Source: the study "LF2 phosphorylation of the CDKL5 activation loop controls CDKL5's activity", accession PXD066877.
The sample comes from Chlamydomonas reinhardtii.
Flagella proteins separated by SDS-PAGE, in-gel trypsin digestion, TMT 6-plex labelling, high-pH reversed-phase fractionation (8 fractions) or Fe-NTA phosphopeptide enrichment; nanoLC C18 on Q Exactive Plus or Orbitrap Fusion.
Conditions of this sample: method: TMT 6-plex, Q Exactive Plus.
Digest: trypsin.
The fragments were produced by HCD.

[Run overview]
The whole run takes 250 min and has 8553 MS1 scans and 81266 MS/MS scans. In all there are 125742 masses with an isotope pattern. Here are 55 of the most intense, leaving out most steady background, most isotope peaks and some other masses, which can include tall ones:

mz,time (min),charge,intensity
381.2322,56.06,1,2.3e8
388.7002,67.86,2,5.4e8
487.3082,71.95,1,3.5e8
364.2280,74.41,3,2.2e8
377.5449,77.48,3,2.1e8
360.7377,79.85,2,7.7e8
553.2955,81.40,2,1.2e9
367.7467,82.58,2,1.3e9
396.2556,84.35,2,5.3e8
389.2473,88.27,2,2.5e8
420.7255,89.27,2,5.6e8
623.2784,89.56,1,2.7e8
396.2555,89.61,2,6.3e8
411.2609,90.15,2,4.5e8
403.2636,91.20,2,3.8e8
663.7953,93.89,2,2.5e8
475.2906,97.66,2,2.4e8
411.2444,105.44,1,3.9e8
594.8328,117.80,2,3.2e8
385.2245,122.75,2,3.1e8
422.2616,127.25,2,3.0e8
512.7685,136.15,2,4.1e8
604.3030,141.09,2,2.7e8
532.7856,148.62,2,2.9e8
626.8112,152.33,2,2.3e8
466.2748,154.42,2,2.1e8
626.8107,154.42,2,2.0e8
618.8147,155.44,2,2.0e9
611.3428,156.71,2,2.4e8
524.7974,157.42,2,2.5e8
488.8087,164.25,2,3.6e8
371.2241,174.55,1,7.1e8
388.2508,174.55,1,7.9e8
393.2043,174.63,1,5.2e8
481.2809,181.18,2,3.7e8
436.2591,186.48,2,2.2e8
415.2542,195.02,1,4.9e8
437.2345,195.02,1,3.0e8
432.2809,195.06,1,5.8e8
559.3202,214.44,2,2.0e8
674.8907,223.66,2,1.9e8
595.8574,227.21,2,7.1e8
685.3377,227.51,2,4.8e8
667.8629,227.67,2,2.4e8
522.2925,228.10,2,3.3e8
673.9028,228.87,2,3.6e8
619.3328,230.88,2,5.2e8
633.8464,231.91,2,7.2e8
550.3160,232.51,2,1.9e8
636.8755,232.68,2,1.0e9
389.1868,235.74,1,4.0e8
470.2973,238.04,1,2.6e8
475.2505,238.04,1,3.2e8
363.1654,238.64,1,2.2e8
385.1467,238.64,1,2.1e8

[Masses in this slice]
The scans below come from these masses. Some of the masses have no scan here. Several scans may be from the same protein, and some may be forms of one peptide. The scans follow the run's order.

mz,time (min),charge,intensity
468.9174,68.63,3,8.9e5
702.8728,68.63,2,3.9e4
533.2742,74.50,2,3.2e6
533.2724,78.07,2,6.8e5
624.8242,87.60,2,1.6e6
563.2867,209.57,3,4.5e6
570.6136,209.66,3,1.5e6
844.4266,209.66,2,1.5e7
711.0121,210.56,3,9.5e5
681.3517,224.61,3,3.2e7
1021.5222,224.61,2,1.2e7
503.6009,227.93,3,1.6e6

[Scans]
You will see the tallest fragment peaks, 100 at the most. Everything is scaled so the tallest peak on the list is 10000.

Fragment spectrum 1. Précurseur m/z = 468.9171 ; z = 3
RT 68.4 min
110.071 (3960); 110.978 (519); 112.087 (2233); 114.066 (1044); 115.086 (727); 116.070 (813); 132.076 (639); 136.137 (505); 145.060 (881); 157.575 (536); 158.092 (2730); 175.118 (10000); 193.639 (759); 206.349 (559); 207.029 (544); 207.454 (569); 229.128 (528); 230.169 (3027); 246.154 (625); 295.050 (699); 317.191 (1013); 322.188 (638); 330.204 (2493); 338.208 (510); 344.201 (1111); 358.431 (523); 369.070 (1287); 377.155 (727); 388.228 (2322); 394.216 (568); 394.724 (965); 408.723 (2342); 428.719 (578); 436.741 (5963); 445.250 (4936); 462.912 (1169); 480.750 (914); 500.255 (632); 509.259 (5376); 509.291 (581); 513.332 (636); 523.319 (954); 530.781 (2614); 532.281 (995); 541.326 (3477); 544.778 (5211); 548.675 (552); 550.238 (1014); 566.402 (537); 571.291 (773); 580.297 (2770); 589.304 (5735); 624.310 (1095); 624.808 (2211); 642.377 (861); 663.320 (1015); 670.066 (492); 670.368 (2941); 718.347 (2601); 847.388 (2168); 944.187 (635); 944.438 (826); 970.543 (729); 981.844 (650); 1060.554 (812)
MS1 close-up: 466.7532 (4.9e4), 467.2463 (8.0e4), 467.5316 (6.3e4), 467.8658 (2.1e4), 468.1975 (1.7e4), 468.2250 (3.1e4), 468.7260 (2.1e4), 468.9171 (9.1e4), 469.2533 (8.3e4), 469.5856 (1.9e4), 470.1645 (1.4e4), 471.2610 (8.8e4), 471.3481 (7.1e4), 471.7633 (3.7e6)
Assigned peaks:
112.087,imm R-NH3
145.060,internal-GS
158.092,y1-NH3
175.118,y1
193.639,b1^2
229.128,y2-NH3
230.169,cleaved tag
246.154,y2
317.191,y3
344.201,b4^2
388.228,y4
408.723,b5^2
428.719,b6-NH3^2
445.250,y5
462.912,precursor-H2O^3
480.750,b7^2
500.255,b8-H2O^2
509.259,b8^2
532.281,y6
541.326,b3-NH3
544.778,b9^2
571.291,y7-H2O
580.297,b10^2
589.304,y7
670.368,b4-NH3
718.347,y8
847.388,y9
Candidates, best first:
1. [TMT6plex]-RATEEGSGAAAR (almost certain)

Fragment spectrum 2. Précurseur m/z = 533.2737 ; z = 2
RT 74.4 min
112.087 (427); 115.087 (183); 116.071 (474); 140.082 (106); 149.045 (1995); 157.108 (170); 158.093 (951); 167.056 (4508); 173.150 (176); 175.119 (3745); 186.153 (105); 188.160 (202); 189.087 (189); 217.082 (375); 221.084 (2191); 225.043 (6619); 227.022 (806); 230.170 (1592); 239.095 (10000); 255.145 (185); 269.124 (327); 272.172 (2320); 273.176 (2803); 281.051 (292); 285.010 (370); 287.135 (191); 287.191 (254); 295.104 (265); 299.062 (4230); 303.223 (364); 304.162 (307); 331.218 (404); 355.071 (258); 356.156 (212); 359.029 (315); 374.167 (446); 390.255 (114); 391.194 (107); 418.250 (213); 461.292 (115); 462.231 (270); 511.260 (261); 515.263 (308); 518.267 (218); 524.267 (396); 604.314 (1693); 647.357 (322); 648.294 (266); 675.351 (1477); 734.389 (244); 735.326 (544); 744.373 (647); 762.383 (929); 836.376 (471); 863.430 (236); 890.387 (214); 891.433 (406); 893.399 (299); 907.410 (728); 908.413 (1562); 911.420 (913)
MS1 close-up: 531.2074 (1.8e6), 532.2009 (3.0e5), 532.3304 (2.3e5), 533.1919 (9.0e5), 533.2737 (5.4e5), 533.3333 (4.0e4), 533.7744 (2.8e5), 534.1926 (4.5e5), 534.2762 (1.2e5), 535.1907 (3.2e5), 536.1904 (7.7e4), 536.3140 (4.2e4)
Assigned peaks:
112.087,imm R-NH3
157.108,y1-H2O
158.093,y1-NH3
175.119,y1
230.170,cleaved tag
287.135,y2-NH3
303.223,a1
304.162,y2
331.218,b1
374.167,y3-NH3
390.255,a2
391.194,y3
418.250,b2
462.231,y4
515.263,b3-H2O
524.267,precursor-H2O^2
604.314,b4
647.357,a5
648.294,y6
675.351,b5
734.389,a6
735.326,y7
744.373,b6-H2O
762.383,b6
863.430,a7
891.433,b7
Candidates, best first:
1. [TMT6plex]-TSDAASER (almost certain)

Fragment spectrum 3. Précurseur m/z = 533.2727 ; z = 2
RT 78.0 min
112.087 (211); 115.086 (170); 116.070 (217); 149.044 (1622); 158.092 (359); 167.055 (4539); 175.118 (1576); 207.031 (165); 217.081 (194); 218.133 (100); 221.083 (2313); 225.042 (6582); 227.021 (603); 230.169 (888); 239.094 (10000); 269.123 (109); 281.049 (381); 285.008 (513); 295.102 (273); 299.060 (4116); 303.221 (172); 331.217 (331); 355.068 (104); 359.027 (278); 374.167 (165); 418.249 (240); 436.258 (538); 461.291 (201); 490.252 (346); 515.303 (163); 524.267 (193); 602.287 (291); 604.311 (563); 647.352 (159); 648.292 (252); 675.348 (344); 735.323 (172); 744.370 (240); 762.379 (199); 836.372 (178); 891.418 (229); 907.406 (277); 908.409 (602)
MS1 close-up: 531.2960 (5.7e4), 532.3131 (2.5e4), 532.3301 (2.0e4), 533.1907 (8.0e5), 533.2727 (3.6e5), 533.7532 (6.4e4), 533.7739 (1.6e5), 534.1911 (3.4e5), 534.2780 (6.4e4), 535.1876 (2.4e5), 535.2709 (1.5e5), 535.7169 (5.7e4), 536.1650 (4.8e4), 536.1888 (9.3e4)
The same precursor as scan 2, but 4 min later. Recurring here: that scan's b2, b4, b5, b6, b7, y1, y6 and y7.
Assigned peaks:
112.087,imm R-NH3
158.092,y1-NH3
175.118,y1
230.169,cleaved tag
303.221,a1
331.217,b1
374.167,y3-NH3
418.249,b2
524.267,precursor-H2O^2
604.311,b4
647.352,a5
648.292,y6
675.348,b5
735.323,y7
744.370,b6-H2O
762.379,b6
891.418,b7
Candidates, best first:
1. [TMT6plex]-TSDAASER (highly likely)

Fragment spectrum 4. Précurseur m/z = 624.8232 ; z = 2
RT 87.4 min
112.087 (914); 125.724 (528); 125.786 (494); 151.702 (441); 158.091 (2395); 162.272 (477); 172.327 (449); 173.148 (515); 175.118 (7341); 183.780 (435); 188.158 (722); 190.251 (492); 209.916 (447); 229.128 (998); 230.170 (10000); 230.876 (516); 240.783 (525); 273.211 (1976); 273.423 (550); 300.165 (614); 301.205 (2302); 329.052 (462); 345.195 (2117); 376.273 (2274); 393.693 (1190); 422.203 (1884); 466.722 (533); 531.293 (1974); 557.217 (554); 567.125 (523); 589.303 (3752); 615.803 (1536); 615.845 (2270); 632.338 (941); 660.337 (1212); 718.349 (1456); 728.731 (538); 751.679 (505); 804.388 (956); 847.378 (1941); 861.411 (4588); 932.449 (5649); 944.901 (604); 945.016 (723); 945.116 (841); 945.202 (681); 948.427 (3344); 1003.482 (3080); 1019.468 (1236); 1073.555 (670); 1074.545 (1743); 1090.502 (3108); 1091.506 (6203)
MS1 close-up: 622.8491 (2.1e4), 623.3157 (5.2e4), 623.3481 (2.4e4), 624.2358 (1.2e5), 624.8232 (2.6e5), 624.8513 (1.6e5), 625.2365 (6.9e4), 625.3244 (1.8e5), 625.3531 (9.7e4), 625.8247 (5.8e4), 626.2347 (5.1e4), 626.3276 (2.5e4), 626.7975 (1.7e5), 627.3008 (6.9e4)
Against scan 1, the neutral mass is about 156.10 Da lighter. Shared peaks include that scan's y1, y7, y8 and y9.
Assigned peaks:
112.087,imm R-NH3
158.091,y1-NH3
175.118,y1
229.128,y2-NH3
230.170,cleaved tag
273.211,a1
300.165,y3-NH3
301.205,b1
531.293,b3
589.303,y7
632.338,a4
660.337,b4
718.349,y8
804.388,b6
847.378,y9
861.411,b7
932.449,b8
948.427,y10
1003.482,b9
Candidates, best first:
1. [TMT6plex]-ATEEGSGAAAR (almost certain)

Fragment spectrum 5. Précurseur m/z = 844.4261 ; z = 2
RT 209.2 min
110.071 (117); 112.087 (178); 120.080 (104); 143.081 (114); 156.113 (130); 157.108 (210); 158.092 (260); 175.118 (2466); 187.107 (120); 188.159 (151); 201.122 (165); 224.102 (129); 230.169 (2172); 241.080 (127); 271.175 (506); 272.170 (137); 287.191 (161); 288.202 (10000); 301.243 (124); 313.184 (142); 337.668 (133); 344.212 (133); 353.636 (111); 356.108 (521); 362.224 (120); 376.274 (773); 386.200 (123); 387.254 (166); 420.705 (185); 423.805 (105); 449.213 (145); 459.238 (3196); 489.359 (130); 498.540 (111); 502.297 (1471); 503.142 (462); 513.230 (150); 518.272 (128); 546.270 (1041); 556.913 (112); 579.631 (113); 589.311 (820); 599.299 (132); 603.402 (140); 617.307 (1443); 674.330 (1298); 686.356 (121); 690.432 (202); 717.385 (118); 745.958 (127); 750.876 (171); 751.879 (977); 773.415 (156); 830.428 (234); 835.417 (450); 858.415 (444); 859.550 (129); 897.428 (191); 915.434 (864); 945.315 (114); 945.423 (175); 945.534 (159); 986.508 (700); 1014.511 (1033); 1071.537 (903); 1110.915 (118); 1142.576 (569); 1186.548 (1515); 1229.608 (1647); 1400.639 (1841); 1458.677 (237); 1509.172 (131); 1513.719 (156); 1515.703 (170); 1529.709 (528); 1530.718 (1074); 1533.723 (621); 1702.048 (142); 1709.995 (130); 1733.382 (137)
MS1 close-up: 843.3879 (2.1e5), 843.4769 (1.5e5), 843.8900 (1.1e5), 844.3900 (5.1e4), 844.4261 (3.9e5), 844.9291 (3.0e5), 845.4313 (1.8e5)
Assigned peaks:
112.087,imm R-NH3
157.108,y1-H2O
158.092,y1-NH3
175.118,y1
230.169,cleaved tag
271.175,y2-NH3
287.191,b1
288.202,y2
344.212,b2
386.200,y3-NH3
459.238,b3
502.297,y4
513.230,internal-PSGVGD
518.272,a4
546.270,b4
589.311,a5
599.299,b5-H2O
617.307,b5
674.330,b6
773.415,y7
830.428,y8
835.417,precursor-H2O^2
858.415,b8
897.428,b9-H2O
915.434,b9
986.508,a10
1014.511,b10
1142.576,y12
1186.548,b12
1229.608,y13
1400.639,b14
1513.719,b15
Candidates, best first:
1. [TMT6plex]-GGDSAGPSGVGDVDLR (almost certain)

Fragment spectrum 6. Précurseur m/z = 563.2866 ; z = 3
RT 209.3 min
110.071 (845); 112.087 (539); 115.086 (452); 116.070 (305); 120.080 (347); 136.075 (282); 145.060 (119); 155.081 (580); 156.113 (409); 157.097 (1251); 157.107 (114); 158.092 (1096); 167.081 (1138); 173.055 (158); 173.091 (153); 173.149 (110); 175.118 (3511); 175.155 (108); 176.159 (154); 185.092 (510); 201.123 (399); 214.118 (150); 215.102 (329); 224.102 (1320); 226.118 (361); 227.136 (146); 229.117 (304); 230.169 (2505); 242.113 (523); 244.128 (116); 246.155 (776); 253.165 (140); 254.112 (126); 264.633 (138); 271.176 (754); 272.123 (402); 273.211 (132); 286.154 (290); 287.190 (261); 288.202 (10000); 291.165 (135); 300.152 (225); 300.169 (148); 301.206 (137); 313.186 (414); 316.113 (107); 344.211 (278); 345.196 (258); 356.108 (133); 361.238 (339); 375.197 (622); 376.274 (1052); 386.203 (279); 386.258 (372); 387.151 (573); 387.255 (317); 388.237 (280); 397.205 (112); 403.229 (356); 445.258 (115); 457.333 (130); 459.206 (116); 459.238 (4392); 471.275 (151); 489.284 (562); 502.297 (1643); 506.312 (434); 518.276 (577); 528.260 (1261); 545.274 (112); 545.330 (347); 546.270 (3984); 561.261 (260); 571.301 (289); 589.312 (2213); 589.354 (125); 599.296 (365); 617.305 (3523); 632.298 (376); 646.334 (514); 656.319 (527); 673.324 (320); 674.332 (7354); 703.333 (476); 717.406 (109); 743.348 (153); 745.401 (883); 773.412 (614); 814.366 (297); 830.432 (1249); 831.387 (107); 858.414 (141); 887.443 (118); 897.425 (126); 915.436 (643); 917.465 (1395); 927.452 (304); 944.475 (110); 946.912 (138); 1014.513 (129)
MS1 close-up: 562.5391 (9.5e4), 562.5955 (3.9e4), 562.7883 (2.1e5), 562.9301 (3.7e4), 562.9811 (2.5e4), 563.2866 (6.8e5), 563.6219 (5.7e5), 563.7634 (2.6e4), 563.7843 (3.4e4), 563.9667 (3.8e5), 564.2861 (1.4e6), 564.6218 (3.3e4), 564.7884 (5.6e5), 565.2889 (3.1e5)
The same neutral mass as scan 5, in a different charge state and at about the same time. Shared peaks include scan 5's b6, b8, b9, y1, y2, y4, y7 and y8.
Assigned peaks:
112.087,imm R-NH3
145.060,internal-SG
155.081,internal-GP
157.097,internal-GV
157.107,y1-H2O
158.092,y1-NH3
167.081,internal-PS-H2O
173.055,internal-GD
175.118,y1
185.092,internal-PS
201.123,internal-DL-CO
214.118,internal-GVG
215.102,internal-DV
224.102,internal-GPS-H2O
226.118,internal-AGP
229.117,internal-DL
230.169,cleaved tag
242.113,internal-GPS
244.128,internal-SGV
271.176,y2-NH3
272.123,internal-VGD
287.190,b1
288.202,y2
344.211,b2
386.203,y3-NH3
387.151,internal-GDVD
403.229,y3
459.238,b3
502.297,y4
518.276,a4
528.260,b4-H2O
546.270,b4
589.312,a5
599.296,b5-H2O
617.305,b5
646.334,a6
656.319,b6-H2O
674.332,b6
773.412,y7
830.432,y8
858.414,b8
887.443,a9
897.425,b9-H2O
915.436,b9
917.465,y9
Candidates, best first:
1. [TMT6plex]-GGDSAGPSGVGDVDLR (almost certain)

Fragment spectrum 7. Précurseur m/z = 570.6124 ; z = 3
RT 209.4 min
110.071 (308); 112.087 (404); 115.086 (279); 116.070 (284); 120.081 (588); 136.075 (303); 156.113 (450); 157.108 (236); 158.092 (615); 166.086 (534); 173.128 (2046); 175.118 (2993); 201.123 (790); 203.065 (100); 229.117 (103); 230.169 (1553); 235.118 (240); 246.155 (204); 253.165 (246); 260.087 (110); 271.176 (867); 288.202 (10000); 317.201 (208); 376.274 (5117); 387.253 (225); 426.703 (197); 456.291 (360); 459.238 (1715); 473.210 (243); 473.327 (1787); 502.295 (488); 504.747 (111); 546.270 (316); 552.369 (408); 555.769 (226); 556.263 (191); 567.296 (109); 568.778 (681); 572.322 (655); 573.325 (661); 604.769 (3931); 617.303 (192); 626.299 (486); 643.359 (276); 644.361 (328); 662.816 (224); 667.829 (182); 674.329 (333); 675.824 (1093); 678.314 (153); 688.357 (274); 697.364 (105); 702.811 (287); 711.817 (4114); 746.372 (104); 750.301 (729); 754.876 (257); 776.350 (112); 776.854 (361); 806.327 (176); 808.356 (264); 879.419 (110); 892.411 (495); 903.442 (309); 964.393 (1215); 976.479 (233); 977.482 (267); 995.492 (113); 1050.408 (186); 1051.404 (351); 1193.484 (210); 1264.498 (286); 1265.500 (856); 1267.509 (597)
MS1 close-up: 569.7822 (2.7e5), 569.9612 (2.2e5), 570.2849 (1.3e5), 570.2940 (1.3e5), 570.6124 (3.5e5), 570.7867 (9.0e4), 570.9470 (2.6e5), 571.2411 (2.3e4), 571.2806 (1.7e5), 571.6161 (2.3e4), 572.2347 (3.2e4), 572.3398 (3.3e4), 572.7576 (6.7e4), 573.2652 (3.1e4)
Assigned peaks:
112.087,imm R-NH3
157.108,y1-H2O
158.092,y1-NH3
175.118,y1
230.169,cleaved tag
260.087,internal-GDS
271.176,y2-NH3
288.202,y2
459.238,b3
502.295,y4
546.270,b4
617.303,b5
626.299,y13^2
674.329,b6
678.314,y6-H2O
Candidates, best first:
1. [TMT6plex]-GGDSAGPSGVGDVDLR with a sodium ion in place of a proton (+21.982 Da) (unlocalised) (about even)

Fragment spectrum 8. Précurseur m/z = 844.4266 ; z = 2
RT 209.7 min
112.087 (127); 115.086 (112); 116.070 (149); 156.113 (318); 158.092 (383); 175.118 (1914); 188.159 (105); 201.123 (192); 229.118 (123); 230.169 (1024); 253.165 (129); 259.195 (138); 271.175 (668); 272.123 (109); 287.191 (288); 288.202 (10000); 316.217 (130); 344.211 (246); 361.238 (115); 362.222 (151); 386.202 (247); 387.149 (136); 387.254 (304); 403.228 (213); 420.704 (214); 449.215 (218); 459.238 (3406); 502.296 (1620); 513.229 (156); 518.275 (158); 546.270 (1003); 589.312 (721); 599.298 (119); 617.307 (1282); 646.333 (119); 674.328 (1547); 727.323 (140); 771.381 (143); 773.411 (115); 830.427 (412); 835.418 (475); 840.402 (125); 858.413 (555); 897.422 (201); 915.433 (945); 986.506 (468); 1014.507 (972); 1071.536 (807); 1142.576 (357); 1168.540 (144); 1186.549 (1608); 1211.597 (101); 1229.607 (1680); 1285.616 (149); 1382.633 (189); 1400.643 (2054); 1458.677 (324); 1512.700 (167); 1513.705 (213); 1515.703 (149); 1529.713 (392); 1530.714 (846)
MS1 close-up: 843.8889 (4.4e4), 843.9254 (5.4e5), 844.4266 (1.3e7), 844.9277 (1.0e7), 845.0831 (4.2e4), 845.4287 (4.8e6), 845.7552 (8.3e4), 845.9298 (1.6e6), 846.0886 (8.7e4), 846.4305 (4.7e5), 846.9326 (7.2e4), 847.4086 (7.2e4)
Same neutral mass as scan 6, in a different charge state and at about the same time. Recurring here: that scan's b8, b9, y1, y2, y3, y4, y7 and y8.
Assigned peaks:
112.087,imm R-NH3
158.092,y1-NH3
175.118,y1
201.123,internal-DL-CO
229.118,internal-DL
230.169,cleaved tag
259.195,a1
271.175,y2-NH3
272.123,internal-VGD
287.191,b1
288.202,y2
316.217,a2
344.211,b2
386.202,y3-NH3
387.149,internal-GDVD
403.228,y3
459.238,b3
502.296,y4
513.229,internal-PSGVGD
518.275,a4
546.270,b4
589.312,a5
599.298,b5-H2O
617.307,b5
646.333,a6
674.328,b6
771.381,b7
773.411,y7
830.427,y8
835.418,precursor-H2O^2
840.402,b8-H2O
858.413,b8
897.422,b9-H2O
915.433,b9
986.506,a10
1014.507,b10
1142.576,y12
1168.540,b12-H2O
1186.549,b12
1211.597,y13-H2O
1229.607,y13
1285.616,b13
1382.633,b14-H2O
1400.643,b14
Candidates, best first:
1. [TMT6plex]-GGDSAGPSGVGDVDLR (almost certain)

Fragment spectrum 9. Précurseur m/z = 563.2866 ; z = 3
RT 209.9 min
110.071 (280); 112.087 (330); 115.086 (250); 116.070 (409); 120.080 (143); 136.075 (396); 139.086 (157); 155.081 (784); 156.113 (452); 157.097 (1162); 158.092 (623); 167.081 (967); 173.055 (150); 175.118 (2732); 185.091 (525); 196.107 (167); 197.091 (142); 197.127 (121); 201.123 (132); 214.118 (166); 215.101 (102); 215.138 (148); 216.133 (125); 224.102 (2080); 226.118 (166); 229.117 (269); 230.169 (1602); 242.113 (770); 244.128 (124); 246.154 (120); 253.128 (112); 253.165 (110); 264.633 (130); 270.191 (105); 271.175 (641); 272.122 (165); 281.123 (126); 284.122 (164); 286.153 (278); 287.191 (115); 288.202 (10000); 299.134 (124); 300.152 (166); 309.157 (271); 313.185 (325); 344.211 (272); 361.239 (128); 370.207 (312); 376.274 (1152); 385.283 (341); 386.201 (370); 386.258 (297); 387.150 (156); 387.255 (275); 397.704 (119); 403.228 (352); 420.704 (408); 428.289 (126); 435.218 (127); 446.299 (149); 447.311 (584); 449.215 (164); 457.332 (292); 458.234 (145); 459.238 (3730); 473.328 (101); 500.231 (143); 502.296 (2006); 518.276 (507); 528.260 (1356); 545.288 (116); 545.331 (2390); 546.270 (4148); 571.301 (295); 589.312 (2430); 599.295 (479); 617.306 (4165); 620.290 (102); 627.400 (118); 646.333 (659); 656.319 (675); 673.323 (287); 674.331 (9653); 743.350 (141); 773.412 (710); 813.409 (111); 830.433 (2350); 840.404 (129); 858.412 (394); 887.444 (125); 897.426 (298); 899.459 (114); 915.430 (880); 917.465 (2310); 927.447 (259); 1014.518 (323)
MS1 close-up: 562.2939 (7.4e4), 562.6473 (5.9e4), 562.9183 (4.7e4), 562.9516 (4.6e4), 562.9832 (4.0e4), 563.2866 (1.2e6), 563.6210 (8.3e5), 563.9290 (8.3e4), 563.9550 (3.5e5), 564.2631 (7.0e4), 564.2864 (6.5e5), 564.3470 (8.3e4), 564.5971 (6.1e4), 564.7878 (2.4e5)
The same precursor as scan 6. Recurring here: scan 6's b9, y1, y2, y3, y4, y7, y8 and y9.
Assigned peaks:
112.087,imm R-NH3
155.081,internal-GP
157.097,internal-GV
158.092,y1-NH3
167.081,internal-PS-H2O
173.055,internal-GD
175.118,y1
185.091,internal-PS
201.123,internal-DL-CO
214.118,internal-GVG
215.101,internal-DV
224.102,internal-GPS-H2O
226.118,internal-AGP
229.117,internal-DL
230.169,cleaved tag
242.113,internal-GPS
244.128,internal-SGV
270.191,y2-H2O
271.175,y2-NH3
272.122,internal-VGD
287.191,b1
288.202,y2
299.134,internal-GPSG
344.211,b2
386.201,y3-NH3
387.150,internal-GDVD
403.228,y3
459.238,b3
502.296,y4
518.276,a4
528.260,b4-H2O
546.270,b4
589.312,a5
599.295,b5-H2O
617.306,b5
646.333,a6
656.319,b6-H2O
674.331,b6
773.412,y7
813.409,y8-NH3
830.433,y8
840.404,b8-H2O
858.412,b8
887.444,a9
897.426,b9-H2O
899.459,y9-H2O
915.430,b9
917.465,y9
Candidates, best first:
1. [TMT6plex]-GGDSAGPSGVGDVDLR (almost certain)

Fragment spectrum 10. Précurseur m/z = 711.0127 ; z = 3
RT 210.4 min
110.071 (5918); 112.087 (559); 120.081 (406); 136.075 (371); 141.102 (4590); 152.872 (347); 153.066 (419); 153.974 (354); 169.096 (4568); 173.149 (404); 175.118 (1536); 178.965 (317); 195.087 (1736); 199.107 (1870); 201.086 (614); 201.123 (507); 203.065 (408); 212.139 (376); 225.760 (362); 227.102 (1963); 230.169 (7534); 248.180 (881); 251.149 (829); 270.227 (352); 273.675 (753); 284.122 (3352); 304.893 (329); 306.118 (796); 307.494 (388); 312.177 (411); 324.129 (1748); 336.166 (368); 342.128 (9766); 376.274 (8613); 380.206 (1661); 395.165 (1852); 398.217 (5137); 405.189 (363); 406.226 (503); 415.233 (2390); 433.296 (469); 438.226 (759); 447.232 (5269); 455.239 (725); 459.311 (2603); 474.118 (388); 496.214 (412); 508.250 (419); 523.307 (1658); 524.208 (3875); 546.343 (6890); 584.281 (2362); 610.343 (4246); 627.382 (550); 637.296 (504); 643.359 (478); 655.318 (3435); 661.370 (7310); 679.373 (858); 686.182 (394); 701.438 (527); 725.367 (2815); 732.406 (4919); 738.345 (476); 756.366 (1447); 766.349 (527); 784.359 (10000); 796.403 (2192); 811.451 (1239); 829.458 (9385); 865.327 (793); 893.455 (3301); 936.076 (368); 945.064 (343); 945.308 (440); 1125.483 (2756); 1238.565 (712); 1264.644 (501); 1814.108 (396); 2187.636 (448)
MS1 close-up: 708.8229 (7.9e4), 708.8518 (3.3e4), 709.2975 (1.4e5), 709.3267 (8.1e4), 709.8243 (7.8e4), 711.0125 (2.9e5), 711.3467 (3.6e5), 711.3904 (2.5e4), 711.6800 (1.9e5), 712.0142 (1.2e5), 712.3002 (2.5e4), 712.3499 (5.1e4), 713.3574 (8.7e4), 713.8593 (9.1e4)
Assigned peaks:
110.071,imm H
120.081,imm F
230.169,cleaved tag
284.122,internal-PAD
306.118,internal-HGE-H2O
324.129,internal-HGE
342.128,internal-PED
376.274,y1
380.206,b3-H2O
395.165,internal-HGEA
398.217,b3
415.233,y6-CH4SO^2
438.226,y6-H2O^2
447.232,y6^2
455.239,b4
459.311,y2-CH4SO
523.307,y2
546.343,y3-CH4SO
584.281,b5
610.343,y3
655.318,b6
661.370,y4-CH4SO
725.367,y4
732.406,y5-CH4SO
756.366,a7
766.349,b7-H2O
784.359,b7
796.403,y5
829.458,y6-CH4SO
893.455,y6
1125.483,b10
1238.565,b11
Candidates, best first:
1. FLHGEAEPEDLPADSM[Oxidation]K[TMT6plex] (almost certain)

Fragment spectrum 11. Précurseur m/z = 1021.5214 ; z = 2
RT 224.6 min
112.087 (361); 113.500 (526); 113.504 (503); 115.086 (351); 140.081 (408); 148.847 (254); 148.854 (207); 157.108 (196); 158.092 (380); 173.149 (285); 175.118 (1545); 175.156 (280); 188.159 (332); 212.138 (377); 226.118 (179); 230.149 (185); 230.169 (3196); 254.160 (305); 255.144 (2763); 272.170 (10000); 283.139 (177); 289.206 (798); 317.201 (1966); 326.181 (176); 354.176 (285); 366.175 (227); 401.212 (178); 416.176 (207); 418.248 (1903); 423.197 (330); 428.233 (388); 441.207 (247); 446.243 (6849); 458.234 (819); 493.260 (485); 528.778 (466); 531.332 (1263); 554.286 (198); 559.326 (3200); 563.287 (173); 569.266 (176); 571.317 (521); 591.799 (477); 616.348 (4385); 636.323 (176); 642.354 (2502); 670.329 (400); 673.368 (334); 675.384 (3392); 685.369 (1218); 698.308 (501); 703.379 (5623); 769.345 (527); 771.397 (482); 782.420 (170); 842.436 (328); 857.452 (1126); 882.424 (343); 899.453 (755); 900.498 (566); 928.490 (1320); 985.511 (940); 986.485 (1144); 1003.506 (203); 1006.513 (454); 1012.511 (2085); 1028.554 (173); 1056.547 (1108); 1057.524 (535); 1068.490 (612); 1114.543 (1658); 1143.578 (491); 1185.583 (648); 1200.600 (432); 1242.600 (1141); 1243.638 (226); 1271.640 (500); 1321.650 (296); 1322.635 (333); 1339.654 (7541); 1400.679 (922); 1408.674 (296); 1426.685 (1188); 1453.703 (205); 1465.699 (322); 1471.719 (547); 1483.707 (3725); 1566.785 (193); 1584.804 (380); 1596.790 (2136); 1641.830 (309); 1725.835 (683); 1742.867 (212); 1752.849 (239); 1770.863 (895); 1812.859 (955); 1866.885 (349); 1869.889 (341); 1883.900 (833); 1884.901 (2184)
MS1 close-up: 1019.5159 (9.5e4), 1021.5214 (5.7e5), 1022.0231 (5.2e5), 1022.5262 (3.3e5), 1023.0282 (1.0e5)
Assigned peaks:
112.087,imm R-NH3
157.108,y1-H2O
158.092,y1-NH3
175.118,y1
226.118,internal-PGA
230.169,cleaved tag
254.160,y2-H2O
255.144,y2-NH3
272.170,y2
283.139,internal-PGAG
289.206,a1
317.201,b1
354.176,internal-PGAGA
401.212,y3
418.248,a2
428.233,b2-H2O
441.207,y4-NH3
446.243,b2
458.234,y4
531.332,a3
554.286,y5-NH3
559.326,b3
571.317,y5
616.348,b4
642.354,y6
670.329,y15^2
675.384,a5
685.369,b5-H2O
703.379,b5
771.397,y7
782.420,b6-H2O
842.436,y8
857.452,b7
882.424,y9-NH3
899.453,y9
900.498,a8
928.490,b8
985.511,b9
986.485,y10
1012.511,precursor-H2O^2
1028.554,a10
1056.547,b10
1057.524,y11
1114.543,y12
1143.578,b11
1185.583,y13
1200.600,b12
1242.600,y14
1243.638,a13
1271.640,b13
1321.650,y15-H2O
1322.635,y15-NH3
1339.654,y15
1400.679,b14
1408.674,y16-H2O
1426.685,y16
1453.703,b15-H2O
1465.699,y17-H2O
1471.719,b15
1483.707,y17
1566.785,b16-H2O
1584.804,b16
1596.790,y18
1641.830,b17
1725.835,y19
1742.867,a18
1752.849,b18-H2O
1770.863,b18
Candidates, best first:
1. [TMT6plex]-SELGSPGAGASGAEALGEPR (almost certain)

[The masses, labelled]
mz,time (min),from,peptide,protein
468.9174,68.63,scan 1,[TMT6plex]-RATEEGSGAAAR,KLP1
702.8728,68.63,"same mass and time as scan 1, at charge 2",[TMT6plex]-RATEEGSGAAAR,KLP1
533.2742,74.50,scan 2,[TMT6plex]-TSDAASER,KLP1
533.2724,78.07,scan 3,[TMT6plex]-TSDAASER,KLP1
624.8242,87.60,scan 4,[TMT6plex]-ATEEGSGAAAR,KLP1
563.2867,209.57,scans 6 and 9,[TMT6plex]-GGDSAGPSGVGDVDLR,KLP1
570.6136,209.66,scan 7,"[TMT6plex]-GGDSAGPSGVGDVDLR, carrying a sodium ion in place of a proton (+21.982 Da) at an undetermined site (only a guess)","KLP1, if the peptide is right"
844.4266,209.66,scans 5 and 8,[TMT6plex]-GGDSAGPSGVGDVDLR,KLP1
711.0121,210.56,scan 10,FLHGEAEPEDLPADSM[Oxidation]K[TMT6plex],KLP1
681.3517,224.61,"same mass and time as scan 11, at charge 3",[TMT6plex]-SELGSPGAGASGAEALGEPR,KLP1
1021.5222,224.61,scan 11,[TMT6plex]-SELGSPGAGASGAEALGEPR,KLP1
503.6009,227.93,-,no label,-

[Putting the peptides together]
- Scans 1, 2, 3, 4, 5, 6, 8, 9, 10 and 11: 6 peptides of Kinesin-like protein KLP1 (KLP1, P46870). These scans cover residues 224-231, 397-413, 442-469 and 489-508 of its 776 residues. Scan 7 may belong here too.